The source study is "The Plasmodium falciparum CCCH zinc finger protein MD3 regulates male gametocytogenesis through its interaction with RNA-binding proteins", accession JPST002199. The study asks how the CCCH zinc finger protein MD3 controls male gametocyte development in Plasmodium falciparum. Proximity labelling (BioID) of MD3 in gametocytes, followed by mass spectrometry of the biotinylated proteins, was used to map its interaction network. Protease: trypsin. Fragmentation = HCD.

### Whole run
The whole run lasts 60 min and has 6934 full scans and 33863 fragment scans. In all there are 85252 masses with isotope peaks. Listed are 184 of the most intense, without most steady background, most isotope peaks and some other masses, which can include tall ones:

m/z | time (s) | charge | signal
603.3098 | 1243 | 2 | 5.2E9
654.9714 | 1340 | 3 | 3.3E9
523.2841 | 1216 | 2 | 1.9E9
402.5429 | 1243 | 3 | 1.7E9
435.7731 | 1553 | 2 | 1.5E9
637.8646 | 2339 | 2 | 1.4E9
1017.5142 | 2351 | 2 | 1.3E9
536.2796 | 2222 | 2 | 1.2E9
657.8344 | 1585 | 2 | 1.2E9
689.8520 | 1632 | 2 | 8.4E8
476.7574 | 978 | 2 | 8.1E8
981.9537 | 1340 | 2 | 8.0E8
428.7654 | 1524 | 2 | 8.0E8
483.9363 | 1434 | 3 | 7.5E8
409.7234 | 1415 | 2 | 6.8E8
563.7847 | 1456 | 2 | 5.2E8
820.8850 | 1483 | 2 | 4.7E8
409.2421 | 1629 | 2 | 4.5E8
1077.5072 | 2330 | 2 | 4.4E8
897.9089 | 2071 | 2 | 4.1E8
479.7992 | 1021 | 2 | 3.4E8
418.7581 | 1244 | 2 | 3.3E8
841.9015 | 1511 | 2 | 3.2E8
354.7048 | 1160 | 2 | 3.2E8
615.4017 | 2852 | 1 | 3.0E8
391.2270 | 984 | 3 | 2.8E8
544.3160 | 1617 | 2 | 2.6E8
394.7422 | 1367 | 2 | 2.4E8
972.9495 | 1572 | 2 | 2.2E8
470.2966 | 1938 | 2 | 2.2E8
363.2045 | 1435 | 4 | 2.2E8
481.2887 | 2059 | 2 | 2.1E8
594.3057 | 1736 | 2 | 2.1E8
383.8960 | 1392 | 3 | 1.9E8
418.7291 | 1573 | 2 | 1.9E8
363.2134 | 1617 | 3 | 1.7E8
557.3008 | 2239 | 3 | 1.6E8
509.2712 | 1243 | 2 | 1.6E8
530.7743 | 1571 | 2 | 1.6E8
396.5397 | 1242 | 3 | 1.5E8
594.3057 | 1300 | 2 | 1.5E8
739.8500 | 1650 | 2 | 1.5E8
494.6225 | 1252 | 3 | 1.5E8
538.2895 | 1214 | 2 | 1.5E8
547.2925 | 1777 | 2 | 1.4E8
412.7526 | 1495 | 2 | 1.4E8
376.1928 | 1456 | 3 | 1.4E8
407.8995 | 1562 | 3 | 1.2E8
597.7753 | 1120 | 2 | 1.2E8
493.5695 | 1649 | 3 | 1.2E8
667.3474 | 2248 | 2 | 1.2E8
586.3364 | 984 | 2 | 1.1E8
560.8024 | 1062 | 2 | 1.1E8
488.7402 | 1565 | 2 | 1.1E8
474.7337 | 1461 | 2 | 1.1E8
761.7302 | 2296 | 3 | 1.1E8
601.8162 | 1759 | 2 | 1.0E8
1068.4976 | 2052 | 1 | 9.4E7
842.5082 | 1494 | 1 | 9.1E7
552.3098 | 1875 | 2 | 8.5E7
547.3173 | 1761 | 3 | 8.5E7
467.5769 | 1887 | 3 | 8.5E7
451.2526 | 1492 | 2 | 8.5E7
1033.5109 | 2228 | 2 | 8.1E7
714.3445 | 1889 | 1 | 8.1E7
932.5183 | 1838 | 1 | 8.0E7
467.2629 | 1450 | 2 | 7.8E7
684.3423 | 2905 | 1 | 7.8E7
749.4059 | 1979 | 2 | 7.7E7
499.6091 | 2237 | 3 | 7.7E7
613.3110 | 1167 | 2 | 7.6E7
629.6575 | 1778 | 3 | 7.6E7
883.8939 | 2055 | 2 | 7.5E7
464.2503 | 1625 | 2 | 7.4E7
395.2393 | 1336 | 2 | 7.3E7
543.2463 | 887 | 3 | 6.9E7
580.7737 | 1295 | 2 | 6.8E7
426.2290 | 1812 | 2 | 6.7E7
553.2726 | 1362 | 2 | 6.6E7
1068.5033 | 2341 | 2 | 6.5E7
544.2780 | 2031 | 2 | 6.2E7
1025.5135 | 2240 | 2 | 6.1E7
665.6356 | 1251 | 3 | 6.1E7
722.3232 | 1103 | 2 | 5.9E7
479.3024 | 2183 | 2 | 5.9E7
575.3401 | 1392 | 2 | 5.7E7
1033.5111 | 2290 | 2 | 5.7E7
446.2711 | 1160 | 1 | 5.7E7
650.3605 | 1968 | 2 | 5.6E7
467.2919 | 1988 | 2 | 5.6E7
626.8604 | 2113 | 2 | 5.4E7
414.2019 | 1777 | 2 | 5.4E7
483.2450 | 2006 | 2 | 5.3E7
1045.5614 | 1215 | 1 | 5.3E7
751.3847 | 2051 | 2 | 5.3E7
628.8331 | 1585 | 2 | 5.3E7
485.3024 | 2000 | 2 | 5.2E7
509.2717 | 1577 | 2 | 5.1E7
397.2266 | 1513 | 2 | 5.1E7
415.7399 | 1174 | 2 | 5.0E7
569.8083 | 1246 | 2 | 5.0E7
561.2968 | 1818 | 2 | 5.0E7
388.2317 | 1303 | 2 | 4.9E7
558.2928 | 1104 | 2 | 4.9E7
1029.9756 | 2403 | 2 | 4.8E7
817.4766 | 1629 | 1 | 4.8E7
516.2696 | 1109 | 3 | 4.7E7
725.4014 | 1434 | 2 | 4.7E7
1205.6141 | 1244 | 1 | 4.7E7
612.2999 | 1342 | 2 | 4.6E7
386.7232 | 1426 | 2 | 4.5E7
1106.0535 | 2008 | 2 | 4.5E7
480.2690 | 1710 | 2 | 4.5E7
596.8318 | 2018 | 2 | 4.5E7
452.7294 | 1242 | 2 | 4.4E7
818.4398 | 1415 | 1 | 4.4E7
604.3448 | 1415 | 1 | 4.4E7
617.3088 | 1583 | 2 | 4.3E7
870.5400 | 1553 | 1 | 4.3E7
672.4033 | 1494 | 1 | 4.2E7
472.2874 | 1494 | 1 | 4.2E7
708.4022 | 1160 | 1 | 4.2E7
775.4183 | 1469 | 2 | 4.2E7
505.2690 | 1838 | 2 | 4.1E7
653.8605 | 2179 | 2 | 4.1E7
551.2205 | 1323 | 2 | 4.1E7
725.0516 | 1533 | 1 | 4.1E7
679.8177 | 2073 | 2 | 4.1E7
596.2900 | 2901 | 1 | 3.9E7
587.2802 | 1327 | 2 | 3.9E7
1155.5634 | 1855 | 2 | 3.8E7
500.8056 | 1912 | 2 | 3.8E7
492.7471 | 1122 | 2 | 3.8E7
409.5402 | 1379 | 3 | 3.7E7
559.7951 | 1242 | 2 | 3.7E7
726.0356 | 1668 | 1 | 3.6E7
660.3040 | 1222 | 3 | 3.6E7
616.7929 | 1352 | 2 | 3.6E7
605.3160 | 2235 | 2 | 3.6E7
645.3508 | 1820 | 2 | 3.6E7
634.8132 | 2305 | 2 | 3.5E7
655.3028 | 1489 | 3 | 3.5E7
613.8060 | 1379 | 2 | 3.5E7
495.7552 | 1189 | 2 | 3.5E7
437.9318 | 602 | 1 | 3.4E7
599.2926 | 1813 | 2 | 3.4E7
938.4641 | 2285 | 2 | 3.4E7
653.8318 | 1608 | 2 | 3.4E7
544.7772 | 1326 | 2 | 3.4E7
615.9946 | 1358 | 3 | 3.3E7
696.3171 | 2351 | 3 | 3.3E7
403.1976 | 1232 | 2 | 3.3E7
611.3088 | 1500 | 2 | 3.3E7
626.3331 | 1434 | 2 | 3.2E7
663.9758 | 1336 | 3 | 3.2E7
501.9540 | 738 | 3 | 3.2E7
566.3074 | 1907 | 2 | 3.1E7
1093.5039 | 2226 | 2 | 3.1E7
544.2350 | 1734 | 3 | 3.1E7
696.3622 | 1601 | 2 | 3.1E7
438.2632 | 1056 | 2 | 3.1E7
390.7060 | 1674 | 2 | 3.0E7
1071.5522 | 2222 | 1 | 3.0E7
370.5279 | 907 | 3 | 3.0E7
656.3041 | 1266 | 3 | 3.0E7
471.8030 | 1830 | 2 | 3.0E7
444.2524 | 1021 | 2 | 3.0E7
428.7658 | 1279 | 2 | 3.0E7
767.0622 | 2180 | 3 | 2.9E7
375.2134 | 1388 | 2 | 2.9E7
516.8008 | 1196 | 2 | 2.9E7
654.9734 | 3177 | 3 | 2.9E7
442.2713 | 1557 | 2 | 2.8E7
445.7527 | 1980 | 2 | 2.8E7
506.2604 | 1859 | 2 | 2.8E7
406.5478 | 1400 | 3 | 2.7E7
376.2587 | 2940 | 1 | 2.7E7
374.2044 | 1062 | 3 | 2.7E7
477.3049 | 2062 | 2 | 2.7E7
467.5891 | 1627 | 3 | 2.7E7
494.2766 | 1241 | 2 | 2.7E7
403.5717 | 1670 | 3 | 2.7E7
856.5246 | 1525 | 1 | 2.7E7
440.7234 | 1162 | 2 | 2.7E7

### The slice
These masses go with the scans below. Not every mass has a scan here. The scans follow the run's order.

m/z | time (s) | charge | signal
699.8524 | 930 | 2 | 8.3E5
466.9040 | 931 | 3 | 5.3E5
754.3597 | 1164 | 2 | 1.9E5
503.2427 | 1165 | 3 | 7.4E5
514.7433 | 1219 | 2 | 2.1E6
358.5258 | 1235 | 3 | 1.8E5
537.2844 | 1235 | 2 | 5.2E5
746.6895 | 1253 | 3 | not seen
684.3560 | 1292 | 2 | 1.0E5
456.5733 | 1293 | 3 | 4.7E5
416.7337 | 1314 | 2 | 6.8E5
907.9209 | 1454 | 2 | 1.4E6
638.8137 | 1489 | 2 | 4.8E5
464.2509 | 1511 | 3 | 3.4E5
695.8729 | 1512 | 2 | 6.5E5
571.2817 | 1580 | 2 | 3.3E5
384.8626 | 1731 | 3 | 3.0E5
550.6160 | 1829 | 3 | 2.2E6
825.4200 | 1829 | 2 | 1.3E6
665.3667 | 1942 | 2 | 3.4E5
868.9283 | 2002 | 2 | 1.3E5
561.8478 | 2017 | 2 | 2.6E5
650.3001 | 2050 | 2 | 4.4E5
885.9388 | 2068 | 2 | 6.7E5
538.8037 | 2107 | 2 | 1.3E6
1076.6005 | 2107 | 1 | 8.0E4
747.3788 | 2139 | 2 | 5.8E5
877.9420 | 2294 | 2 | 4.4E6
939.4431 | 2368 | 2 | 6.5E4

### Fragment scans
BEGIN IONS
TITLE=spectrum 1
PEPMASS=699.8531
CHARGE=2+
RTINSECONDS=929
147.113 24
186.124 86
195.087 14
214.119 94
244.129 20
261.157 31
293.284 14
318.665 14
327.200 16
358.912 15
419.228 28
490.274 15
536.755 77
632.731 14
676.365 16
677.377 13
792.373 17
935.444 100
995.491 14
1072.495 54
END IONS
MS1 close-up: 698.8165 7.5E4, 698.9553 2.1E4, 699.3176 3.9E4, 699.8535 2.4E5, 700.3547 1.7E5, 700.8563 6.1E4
Best candidate: NVIHGSDSVASANK (confident, 99%)
Assigned peaks: 935.444 -> y10, 214.119 -> b2, 186.124 -> a2, 536.755 -> y11++, 1072.495 -> y11, 261.157 -> y2, 419.228 -> y4, 147.113 -> y1, 244.129 -> y2-NH3, 792.373 -> b8-H2O, 327.200 -> b3, 676.365 -> y7, 195.087 -> int(HG)

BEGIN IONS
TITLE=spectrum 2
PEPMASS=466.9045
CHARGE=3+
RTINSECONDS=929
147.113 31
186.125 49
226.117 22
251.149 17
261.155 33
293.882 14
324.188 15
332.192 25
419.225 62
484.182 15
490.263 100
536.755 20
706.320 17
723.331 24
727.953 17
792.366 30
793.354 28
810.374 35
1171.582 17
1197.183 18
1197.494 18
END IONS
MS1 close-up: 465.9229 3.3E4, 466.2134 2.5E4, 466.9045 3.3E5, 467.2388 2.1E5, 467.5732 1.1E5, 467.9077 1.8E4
The same neutral mass as scan 1, at another charge and at about the same time. The peaks in common include scan 1's y1, y2, y4 and y11++.
Best candidate: NVIHGSDSVASANK (confident, 99%)
Assigned peaks: 490.263 -> y5, 419.225 -> y4, 186.125 -> a2, 810.374 -> b8, 261.155 -> y2, 147.113 -> y1, 792.366 -> b8-H2O, 793.354 -> b8-NH3, 332.192 -> y3, 536.755 -> y11++, 251.149 -> int(IH), 706.320 -> b7-NH3

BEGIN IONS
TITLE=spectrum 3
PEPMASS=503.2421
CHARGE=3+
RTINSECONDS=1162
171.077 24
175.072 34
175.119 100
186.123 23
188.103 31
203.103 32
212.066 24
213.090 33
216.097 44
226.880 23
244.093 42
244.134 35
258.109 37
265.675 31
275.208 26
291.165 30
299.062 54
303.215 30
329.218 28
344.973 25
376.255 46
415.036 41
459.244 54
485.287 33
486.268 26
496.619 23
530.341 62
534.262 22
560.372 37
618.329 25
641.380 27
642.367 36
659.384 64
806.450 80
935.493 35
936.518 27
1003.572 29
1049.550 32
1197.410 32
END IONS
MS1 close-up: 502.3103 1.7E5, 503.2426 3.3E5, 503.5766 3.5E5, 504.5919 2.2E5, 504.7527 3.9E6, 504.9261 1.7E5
Best candidate: NTENNEFENIKR (confident, 99%)
Assigned peaks: 175.119 -> y1, 806.450 -> y6, 659.384 -> y5, 530.341 -> y4, 459.244 -> y7-H2O++, 216.097 -> b2, 244.093 -> int(EN), 642.367 -> y5-NH3, 935.493 -> y7, 1049.550 -> y8, 265.675 -> y4++, 188.103 -> a2, 303.215 -> y2, 641.380 -> y5-H2O

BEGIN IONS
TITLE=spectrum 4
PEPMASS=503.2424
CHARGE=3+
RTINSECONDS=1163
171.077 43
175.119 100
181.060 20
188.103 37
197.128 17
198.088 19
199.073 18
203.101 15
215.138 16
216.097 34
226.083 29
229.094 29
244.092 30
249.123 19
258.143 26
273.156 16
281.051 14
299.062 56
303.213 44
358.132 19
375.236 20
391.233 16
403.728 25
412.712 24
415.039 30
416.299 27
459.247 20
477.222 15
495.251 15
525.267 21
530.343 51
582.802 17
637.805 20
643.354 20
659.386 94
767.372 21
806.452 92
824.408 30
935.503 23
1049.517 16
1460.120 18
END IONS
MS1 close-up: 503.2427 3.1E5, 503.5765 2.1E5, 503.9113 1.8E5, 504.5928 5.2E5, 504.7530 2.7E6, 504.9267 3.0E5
Same precursor as scan 3 and at about the same time. Recurring here: that scan's b2, y1, y2, y4, y5, y6 and y7.
Best candidate: NTENNEFENIKR (confident, 99%)
Assigned peaks: 175.119 -> y1, 659.386 -> y5, 806.452 -> y6, 530.343 -> y4, 303.213 -> y2, 188.103 -> a2, 216.097 -> b2, 244.092 -> int(EN), 229.094 -> int(NN), 226.083 -> int(EN-H2O), 416.299 -> y3, 403.728 -> y6++, 935.503 -> y7, 525.267 -> y8++, 637.805 -> y10-H2O++, 459.247 -> y7-H2O++, 198.088 -> b2-H2O, 199.073 -> b2-NH3, 1049.517 -> y8

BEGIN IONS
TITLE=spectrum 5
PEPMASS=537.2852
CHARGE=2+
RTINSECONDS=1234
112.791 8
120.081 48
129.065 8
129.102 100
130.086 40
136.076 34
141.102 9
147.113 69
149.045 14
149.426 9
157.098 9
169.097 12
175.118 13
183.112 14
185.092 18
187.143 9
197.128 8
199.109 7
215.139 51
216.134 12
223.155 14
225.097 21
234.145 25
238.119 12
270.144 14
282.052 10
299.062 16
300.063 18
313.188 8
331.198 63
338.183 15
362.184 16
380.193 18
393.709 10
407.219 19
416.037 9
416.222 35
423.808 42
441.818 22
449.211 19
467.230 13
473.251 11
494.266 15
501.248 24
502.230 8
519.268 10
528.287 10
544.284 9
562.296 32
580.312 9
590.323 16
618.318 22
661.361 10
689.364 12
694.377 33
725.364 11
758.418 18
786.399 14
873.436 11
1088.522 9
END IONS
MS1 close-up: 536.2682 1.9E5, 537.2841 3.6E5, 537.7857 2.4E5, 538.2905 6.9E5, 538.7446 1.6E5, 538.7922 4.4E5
Best candidate: EIHSLYPSK (confident, 99%)
Assigned peaks: 129.102 -> y1-H2O, 147.113 -> y1, 331.198 -> y3, 215.139 -> a2, 130.086 -> y1-NH3, 416.222 -> y7++, 136.076 -> imm. Y, 694.377 -> y6, 562.296 -> b5-H2O, 234.145 -> y2, 501.248 -> int(HSLY), 225.097 -> int(HS), 449.211 -> b4-H2O, 407.219 -> y7-H2O++, 380.193 -> b3, 185.092 -> int(PS), 590.323 -> y5-NH3, 362.184 -> b3-H2O, 338.183 -> int(IHS), 494.266 -> y4, 467.230 -> b4, 216.134 -> y2-H2O, 725.364 -> b6-H2O, 580.312 -> b5, 157.098 -> int(PS-CO), 313.188 -> y3-H2O

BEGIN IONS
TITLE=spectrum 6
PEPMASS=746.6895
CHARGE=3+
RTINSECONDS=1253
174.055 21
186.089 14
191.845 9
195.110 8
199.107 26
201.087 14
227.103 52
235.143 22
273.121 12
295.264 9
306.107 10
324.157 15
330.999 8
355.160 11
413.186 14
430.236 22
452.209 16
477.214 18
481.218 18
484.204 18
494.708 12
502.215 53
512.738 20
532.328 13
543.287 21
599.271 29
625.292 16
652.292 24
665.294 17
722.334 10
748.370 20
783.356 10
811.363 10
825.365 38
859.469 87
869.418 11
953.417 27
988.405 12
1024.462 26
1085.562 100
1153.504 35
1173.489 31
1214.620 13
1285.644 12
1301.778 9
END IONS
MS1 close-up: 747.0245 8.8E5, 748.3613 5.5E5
Best candidate: KEDEPPEQAEPEPTEAWKK (fairly confident, 90%)
Assigned peaks: 1085.562 -> y9, 859.469 -> y7, 502.215 -> b4, 227.103 -> int(EP), 825.365 -> b7, 1153.504 -> b10, 599.271 -> b5, 953.417 -> b8, 199.107 -> int(PT), 1024.462 -> b9, 652.292 -> int(PPEQAE), 430.236 -> y7++, 543.287 -> y9++, 512.738 -> b9++, 484.204 -> b4-H2O, 477.214 -> b8++, 324.157 -> int(EPP), 413.186 -> b7++, 201.087 -> int(AE), 1214.620 -> y10, 532.328 -> y4, 1285.644 -> y11, 355.160 -> b3-H2O

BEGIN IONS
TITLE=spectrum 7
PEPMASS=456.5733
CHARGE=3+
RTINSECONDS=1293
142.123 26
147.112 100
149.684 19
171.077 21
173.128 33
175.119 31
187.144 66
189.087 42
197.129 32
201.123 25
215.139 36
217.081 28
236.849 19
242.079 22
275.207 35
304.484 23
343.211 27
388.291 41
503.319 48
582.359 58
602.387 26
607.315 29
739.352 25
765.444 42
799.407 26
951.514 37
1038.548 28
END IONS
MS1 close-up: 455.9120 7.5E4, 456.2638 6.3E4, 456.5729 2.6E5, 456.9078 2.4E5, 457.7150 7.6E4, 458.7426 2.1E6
Best candidate: ITDSGEYVDLKK (confident, 99%)
Assigned peaks: 147.112 -> y1, 187.144 -> a2, 503.319 -> y4, 189.087 -> int(TD-CO), 765.444 -> y6, 388.291 -> y3, 951.514 -> y8, 215.139 -> b2, 275.207 -> y2, 197.129 -> b2-H2O, 217.081 -> int(TD), 1038.548 -> y9, 602.387 -> y5

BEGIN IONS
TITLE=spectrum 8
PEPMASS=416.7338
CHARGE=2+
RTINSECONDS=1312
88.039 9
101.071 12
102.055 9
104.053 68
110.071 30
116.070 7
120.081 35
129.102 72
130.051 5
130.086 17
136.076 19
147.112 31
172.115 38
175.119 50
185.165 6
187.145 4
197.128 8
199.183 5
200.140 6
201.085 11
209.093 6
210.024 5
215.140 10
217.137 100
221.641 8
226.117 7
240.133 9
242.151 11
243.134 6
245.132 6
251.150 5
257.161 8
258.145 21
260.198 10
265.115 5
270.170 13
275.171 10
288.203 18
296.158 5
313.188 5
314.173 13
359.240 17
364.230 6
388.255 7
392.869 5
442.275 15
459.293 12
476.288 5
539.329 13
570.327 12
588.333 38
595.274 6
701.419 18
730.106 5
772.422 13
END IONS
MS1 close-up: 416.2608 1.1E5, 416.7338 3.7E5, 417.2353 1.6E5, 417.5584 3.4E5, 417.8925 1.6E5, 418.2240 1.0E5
Best candidate: MIEALQK (fairly confident, 95%)
Assigned peaks: 217.137 -> a2, 129.102 -> y1-H2O, 104.053 -> imm. M, 588.333 -> y5, 147.112 -> y1, 258.145 -> y2-NH3, 701.419 -> y6, 130.086 -> y1-NH3, 314.173 -> int(IEA), 570.327 -> y5-H2O, 101.071 -> imm. Q, 459.293 -> y4, 275.171 -> y2, 102.055 -> imm. E, 257.161 -> y2-H2O, 388.255 -> y3, 245.132 -> b2, 296.158 -> int(IEA-H2O), 313.188 -> int(ALQ)

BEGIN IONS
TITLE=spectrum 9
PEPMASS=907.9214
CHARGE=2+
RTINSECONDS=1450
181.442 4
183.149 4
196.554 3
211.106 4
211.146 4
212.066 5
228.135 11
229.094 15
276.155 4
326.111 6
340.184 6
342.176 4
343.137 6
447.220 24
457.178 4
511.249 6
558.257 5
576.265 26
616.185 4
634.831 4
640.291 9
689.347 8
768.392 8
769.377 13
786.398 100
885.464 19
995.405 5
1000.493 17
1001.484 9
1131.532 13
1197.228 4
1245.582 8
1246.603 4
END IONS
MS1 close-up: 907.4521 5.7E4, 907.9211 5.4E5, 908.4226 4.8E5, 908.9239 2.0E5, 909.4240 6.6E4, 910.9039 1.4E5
Best candidate: INNNNNMDVPIEGNEK (confident, 99%)
Assigned peaks: 786.398 -> y7, 576.265 -> y5, 447.220 -> y4, 885.464 -> y8, 1000.493 -> y9, 229.094 -> int(NN), 1131.532 -> y10, 769.377 -> y7-NH3, 228.135 -> b2, 640.291 -> int(PIEGNE), 1245.582 -> y11, 689.347 -> y6, 768.392 -> y7-H2O, 340.184 -> int(PIE), 343.137 -> int(NNN), 511.249 -> int(PIEGN), 558.257 -> y5-H2O, 211.146 -> int(PI), 342.176 -> b3, 457.178 -> int(NNNN), 183.149 -> int(PI-CO), 276.155 -> y2, 211.106 -> b2-NH3

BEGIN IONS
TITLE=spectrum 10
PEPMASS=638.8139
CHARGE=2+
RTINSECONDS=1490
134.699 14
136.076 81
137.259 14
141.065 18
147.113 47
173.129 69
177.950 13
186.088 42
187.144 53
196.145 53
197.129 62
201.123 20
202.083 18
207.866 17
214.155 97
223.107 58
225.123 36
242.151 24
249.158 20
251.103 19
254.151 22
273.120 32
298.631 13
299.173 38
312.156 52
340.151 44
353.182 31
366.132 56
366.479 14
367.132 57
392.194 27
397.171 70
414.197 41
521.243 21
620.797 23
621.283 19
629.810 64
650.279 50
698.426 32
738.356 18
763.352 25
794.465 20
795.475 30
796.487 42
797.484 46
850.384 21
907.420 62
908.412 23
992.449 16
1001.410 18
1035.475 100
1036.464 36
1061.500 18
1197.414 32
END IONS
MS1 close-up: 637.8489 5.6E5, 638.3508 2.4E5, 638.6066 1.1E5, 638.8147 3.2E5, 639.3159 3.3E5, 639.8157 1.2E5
Best candidate: QLGAGSIEECAAK (confident, 99%)
Assigned peaks: 1035.475 -> y11, 214.155 -> a2, 629.810 -> precursor-H2O++, 907.420 -> y9, 650.279 -> y6, 147.113 -> y1, 186.088 -> int(GAG), 299.173 -> b3, 225.123 -> b2-NH3, 273.120 -> int(GAGS), 353.182 -> b4-NH3, 392.194 -> y4, 763.352 -> y7, 242.151 -> b2, 521.243 -> y5, 850.384 -> y8, 201.123 -> y2-NH3

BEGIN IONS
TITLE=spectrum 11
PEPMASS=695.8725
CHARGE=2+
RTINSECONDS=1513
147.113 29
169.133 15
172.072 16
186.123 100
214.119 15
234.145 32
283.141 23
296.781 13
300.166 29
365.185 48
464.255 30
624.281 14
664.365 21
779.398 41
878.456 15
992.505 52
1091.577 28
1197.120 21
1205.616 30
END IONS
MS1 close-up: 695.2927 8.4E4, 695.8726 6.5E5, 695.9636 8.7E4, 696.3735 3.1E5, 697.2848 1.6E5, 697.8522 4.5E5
Best candidate: GKNVNVDSIVMSK (confident, 99%)
Assigned peaks: 186.123 -> b2, 992.505 -> y9, 365.185 -> y3, 779.398 -> y7, 234.145 -> y2, 464.255 -> y4, 1205.616 -> y11, 300.166 -> b3, 147.113 -> y1, 1091.577 -> y10, 283.141 -> b3-NH3, 664.365 -> y6, 878.456 -> y8, 214.119 -> int(NV)

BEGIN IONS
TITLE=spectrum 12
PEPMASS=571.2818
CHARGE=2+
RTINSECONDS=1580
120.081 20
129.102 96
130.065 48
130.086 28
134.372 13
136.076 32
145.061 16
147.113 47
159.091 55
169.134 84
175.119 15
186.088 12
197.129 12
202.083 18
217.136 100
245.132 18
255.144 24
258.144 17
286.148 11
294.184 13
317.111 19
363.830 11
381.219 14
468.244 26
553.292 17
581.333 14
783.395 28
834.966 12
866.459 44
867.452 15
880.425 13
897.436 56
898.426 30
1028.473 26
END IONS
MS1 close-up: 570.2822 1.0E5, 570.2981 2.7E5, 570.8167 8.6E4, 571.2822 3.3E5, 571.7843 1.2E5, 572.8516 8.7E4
Best candidate: IMNSDISSFK (confident, 99%)
Assigned peaks: 217.136 -> a2, 129.102 -> y1-H2O, 897.436 -> y8, 147.113 -> y1, 130.086 -> y1-NH3, 783.395 -> y7, 468.244 -> y4, 1028.473 -> y9, 120.081 -> imm. F, 317.111 -> int(NSD), 245.132 -> b2, 581.333 -> y5, 381.219 -> y3, 880.425 -> y8-NH3, 294.184 -> y2

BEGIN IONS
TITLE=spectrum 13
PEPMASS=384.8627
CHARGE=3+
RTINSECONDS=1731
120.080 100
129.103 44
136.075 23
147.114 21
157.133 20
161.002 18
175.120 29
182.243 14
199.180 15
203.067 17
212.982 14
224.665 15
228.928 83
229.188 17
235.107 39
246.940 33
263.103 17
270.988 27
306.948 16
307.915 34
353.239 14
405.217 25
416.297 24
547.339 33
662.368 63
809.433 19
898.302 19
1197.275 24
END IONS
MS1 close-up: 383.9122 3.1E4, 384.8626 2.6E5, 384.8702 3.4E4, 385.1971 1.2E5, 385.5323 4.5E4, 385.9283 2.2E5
Best candidate: LDDFDMLKR (confident, 99%)
Assigned peaks: 120.080 -> imm. F, 662.368 -> y5, 547.339 -> y4, 175.120 -> y1, 405.217 -> y6++, 416.297 -> y3, 809.433 -> y6

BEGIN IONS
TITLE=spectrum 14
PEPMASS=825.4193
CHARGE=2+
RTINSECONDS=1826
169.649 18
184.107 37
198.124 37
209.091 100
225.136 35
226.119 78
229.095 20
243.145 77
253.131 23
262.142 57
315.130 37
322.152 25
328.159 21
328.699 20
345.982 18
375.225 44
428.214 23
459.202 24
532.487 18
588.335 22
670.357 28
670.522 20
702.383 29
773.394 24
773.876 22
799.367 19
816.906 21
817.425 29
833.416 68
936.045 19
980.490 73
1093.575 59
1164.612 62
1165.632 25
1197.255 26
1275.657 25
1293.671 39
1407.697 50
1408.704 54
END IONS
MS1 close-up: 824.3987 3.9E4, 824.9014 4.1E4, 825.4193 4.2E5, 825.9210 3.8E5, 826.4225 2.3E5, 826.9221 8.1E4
Best candidate: NKNEALFMNNVIDK (confident, 99%)
Assigned peaks: 226.119 -> b2-NH3, 243.145 -> b2, 980.490 -> y8, 833.416 -> y7, 1164.612 -> y10, 1093.575 -> y9, 262.142 -> y2, 1408.704 -> y12 isotope, 1407.697 -> y12, 375.225 -> y3, 1293.671 -> y11, 315.130 -> int(NEA), 225.136 -> b2-H2O, 702.383 -> y6, 817.425 -> b7, 670.357 -> b6, 1275.657 -> y11-H2O, 459.202 -> int(MNNV), 428.214 -> int(NEAL), 588.335 -> y5, 816.906 -> precursor-NH3++, 229.095 -> int(NN)

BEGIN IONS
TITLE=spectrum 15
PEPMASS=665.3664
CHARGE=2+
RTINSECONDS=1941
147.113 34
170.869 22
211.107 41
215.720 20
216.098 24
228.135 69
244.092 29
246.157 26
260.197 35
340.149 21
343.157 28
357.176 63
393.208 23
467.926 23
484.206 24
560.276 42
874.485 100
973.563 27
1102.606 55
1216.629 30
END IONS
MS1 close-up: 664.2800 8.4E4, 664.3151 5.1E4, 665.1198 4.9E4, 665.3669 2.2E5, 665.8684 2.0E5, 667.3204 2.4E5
Best candidate: INEVEDGSLLLK (confident, 99%)
Assigned peaks: 874.485 -> y8, 228.135 -> b2, 357.176 -> b3, 1102.606 -> y10, 211.107 -> b2-NH3, 260.197 -> y2, 147.113 -> y1, 1216.629 -> y11, 244.092 -> int(NE), 973.563 -> y9, 216.098 -> int(NE-CO), 340.149 -> b3-NH3

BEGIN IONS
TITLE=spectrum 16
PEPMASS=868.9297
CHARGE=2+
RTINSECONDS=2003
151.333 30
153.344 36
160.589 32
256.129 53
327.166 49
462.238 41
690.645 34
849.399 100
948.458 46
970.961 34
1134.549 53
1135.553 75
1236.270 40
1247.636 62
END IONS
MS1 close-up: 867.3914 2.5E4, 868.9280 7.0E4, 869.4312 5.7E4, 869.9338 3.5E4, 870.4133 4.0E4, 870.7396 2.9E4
Best candidate: PSAAYLWVGTGASEAEK (fairly confident, 90%)
Assigned peaks: 849.399 -> y9, 1247.636 -> y12, 256.129 -> b3, 1134.549 -> y11, 327.166 -> b4, 948.458 -> y10

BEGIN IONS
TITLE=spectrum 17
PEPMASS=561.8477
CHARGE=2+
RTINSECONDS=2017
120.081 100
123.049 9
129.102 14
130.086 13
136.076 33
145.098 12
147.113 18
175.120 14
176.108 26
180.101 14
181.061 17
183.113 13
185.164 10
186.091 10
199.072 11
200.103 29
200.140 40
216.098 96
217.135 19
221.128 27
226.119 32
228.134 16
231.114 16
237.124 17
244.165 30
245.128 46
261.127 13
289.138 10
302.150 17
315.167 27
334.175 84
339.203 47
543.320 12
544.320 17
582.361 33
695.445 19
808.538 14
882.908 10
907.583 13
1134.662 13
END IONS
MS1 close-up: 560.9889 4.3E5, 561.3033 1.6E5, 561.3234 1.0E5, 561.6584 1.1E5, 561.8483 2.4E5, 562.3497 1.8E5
Best candidate: SQVILPQIPK (confident, 99%)
Assigned peaks: 216.098 -> b2, 339.203 -> int(LPQ), 582.361 -> y5, 244.165 -> y2, 315.167 -> b3, 695.445 -> y6, 147.113 -> y1, 808.538 -> y7, 129.102 -> y1-H2O, 907.583 -> y8, 130.086 -> y1-NH3, 199.072 -> b2-NH3

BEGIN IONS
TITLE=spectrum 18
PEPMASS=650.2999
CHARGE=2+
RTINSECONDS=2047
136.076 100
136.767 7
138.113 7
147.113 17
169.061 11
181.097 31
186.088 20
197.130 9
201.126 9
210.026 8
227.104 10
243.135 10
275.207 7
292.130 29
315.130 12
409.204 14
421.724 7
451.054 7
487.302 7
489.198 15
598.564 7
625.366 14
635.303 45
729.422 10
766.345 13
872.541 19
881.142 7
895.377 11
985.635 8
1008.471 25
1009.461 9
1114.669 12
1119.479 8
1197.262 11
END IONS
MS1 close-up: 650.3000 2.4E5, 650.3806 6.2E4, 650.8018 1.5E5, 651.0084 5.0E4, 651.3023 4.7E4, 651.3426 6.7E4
Best candidate: YQIEMPEFDK (confident, 99%)
Assigned peaks: 136.076 -> imm. Y, 635.303 -> y5, 292.130 -> b2, 1008.471 -> y8, 147.113 -> y1, 489.198 -> int(PEFD), 409.204 -> y3, 766.345 -> y6, 895.377 -> y7, 227.104 -> int(PE), 243.135 -> int(IE)

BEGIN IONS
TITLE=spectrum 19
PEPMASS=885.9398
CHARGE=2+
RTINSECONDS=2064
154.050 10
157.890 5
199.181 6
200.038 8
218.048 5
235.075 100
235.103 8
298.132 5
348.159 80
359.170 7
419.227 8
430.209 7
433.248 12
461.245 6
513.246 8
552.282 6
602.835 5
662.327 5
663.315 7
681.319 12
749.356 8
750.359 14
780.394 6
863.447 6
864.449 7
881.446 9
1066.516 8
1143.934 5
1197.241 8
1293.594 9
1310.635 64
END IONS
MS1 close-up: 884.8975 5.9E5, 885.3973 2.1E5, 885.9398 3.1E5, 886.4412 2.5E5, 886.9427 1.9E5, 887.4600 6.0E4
Best candidate: SM(+15.99)IIPFNATVEQYNK (confident, 99%)
Assigned peaks: 235.075 -> b2, 348.159 -> b3, 1310.635 -> y11, 433.248 -> a4, 681.319 -> y5, 1293.594 -> y11-NH3, 881.446 -> y7, 1066.516 -> y9, 663.315 -> y5-H2O, 430.209 -> int(PFNA), 359.170 -> int(PFN), 780.394 -> y6, 461.245 -> b4, 552.282 -> y4

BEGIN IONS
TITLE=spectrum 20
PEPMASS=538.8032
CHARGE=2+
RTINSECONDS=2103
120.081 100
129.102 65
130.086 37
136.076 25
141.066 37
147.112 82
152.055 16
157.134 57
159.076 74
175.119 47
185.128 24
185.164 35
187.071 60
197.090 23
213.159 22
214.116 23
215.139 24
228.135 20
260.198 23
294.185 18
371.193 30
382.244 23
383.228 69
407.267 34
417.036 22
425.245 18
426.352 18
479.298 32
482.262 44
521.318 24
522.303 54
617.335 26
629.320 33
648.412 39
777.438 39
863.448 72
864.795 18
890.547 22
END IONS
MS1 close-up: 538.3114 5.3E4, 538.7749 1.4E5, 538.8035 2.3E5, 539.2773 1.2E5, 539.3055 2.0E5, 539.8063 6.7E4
Best candidate: GELEQIFIK (confident, 99%)
Assigned peaks: 120.081 -> imm. F, 147.112 -> y1, 159.076 -> a2, 129.102 -> y1-H2O, 187.071 -> b2, 648.412 -> y5, 777.438 -> y6, 130.086 -> y1-NH3, 407.267 -> y3, 371.193 -> int(LEQ), 260.198 -> y2, 890.547 -> y7

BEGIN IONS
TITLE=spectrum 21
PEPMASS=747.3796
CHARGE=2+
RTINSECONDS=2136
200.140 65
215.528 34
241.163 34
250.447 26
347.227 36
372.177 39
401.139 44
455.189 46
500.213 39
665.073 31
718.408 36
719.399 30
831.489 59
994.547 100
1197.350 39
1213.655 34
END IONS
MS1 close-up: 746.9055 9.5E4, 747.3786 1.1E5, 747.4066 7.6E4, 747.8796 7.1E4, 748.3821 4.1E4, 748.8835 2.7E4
Best candidate: DGNNVYILEEVTK (fairly confident, 90%)
Assigned peaks: 994.547 -> y8, 831.489 -> y7, 401.139 -> b4, 500.213 -> b5, 372.177 -> int(LEE), 718.408 -> y6, 347.227 -> y3

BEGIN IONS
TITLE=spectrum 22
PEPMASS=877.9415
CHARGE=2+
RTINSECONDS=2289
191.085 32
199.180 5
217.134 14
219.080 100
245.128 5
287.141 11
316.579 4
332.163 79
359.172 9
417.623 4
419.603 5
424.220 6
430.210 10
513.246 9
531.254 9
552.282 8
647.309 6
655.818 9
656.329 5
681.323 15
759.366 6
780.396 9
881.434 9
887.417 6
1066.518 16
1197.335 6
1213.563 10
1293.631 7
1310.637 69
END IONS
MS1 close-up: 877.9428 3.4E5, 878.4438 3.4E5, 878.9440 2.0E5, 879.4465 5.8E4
Relative to scan 19, the neutral mass is about 16.00 Da lighter. Recurring here: that scan's y4, y5, y6, y7, y9 and y11. Shifted by that mass: that scan's b2 to 219.080, b3 to 332.163.
Best candidate: SMIIPFNATVEQYNK (confident, 99%)
Assigned peaks: 219.080 -> b2, 332.163 -> b3, 1310.637 -> y11, 191.085 -> a2, 1066.518 -> y9, 681.323 -> y5, 217.134 -> int(PF-CO), 430.210 -> int(PFNA), 359.172 -> int(PFN), 780.396 -> y6, 881.434 -> y7, 531.254 -> int(PFNAT), 655.818 -> y11++, 552.282 -> y4, 424.220 -> y3, 647.309 -> y11-NH3++, 245.128 -> int(PF)

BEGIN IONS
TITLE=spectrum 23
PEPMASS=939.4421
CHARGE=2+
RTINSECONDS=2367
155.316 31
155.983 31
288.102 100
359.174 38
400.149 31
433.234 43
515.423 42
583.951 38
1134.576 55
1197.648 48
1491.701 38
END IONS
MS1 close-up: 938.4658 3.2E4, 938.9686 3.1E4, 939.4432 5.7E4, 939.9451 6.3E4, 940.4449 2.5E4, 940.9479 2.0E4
Best candidate: (+42.01)-MNVEDITTEQLENATK (fairly confident, 90%)
Assigned peaks: 288.102 -> b2, 1134.576 -> y10, 433.234 -> y4, 359.174 -> a3, 1491.701 -> y13

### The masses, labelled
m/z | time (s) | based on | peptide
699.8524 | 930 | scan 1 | NVIHGSDSVASANK
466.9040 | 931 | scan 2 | NVIHGSDSVASANK
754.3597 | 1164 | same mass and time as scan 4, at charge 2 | NTENNEFENIKR
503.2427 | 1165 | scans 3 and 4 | NTENNEFENIKR
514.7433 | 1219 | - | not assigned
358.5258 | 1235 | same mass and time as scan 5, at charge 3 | EIHSLYPSK
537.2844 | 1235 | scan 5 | EIHSLYPSK
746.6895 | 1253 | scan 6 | KEDEPPEQAEPEPTEAWKK
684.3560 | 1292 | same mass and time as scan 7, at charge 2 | ITDSGEYVDLKK
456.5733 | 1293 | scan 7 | ITDSGEYVDLKK
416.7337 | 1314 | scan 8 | MIEALQK
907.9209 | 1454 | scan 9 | INNNNNMDVPIEGNEK
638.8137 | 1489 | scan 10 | QLGAGSIEECAAK
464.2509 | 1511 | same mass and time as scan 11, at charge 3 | GKNVNVDSIVMSK
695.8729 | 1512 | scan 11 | GKNVNVDSIVMSK
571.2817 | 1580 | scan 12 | IMNSDISSFK
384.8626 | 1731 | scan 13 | LDDFDMLKR
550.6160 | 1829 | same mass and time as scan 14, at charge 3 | NKNEALFMNNVIDK
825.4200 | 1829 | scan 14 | NKNEALFMNNVIDK
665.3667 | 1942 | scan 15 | INEVEDGSLLLK
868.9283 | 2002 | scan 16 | PSAAYLWVGTGASEAEK
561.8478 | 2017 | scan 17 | SQVILPQIPK
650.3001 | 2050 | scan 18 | YQIEMPEFDK
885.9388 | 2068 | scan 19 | SM(+15.99)IIPFNATVEQYNK
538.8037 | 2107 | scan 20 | GELEQIFIK
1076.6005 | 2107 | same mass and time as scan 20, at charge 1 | GELEQIFIK
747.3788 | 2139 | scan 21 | DGNNVYILEEVTK
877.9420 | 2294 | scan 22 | SMIIPFNATVEQYNK
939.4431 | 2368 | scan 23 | (+42.01)-MNVEDITTEQLENATK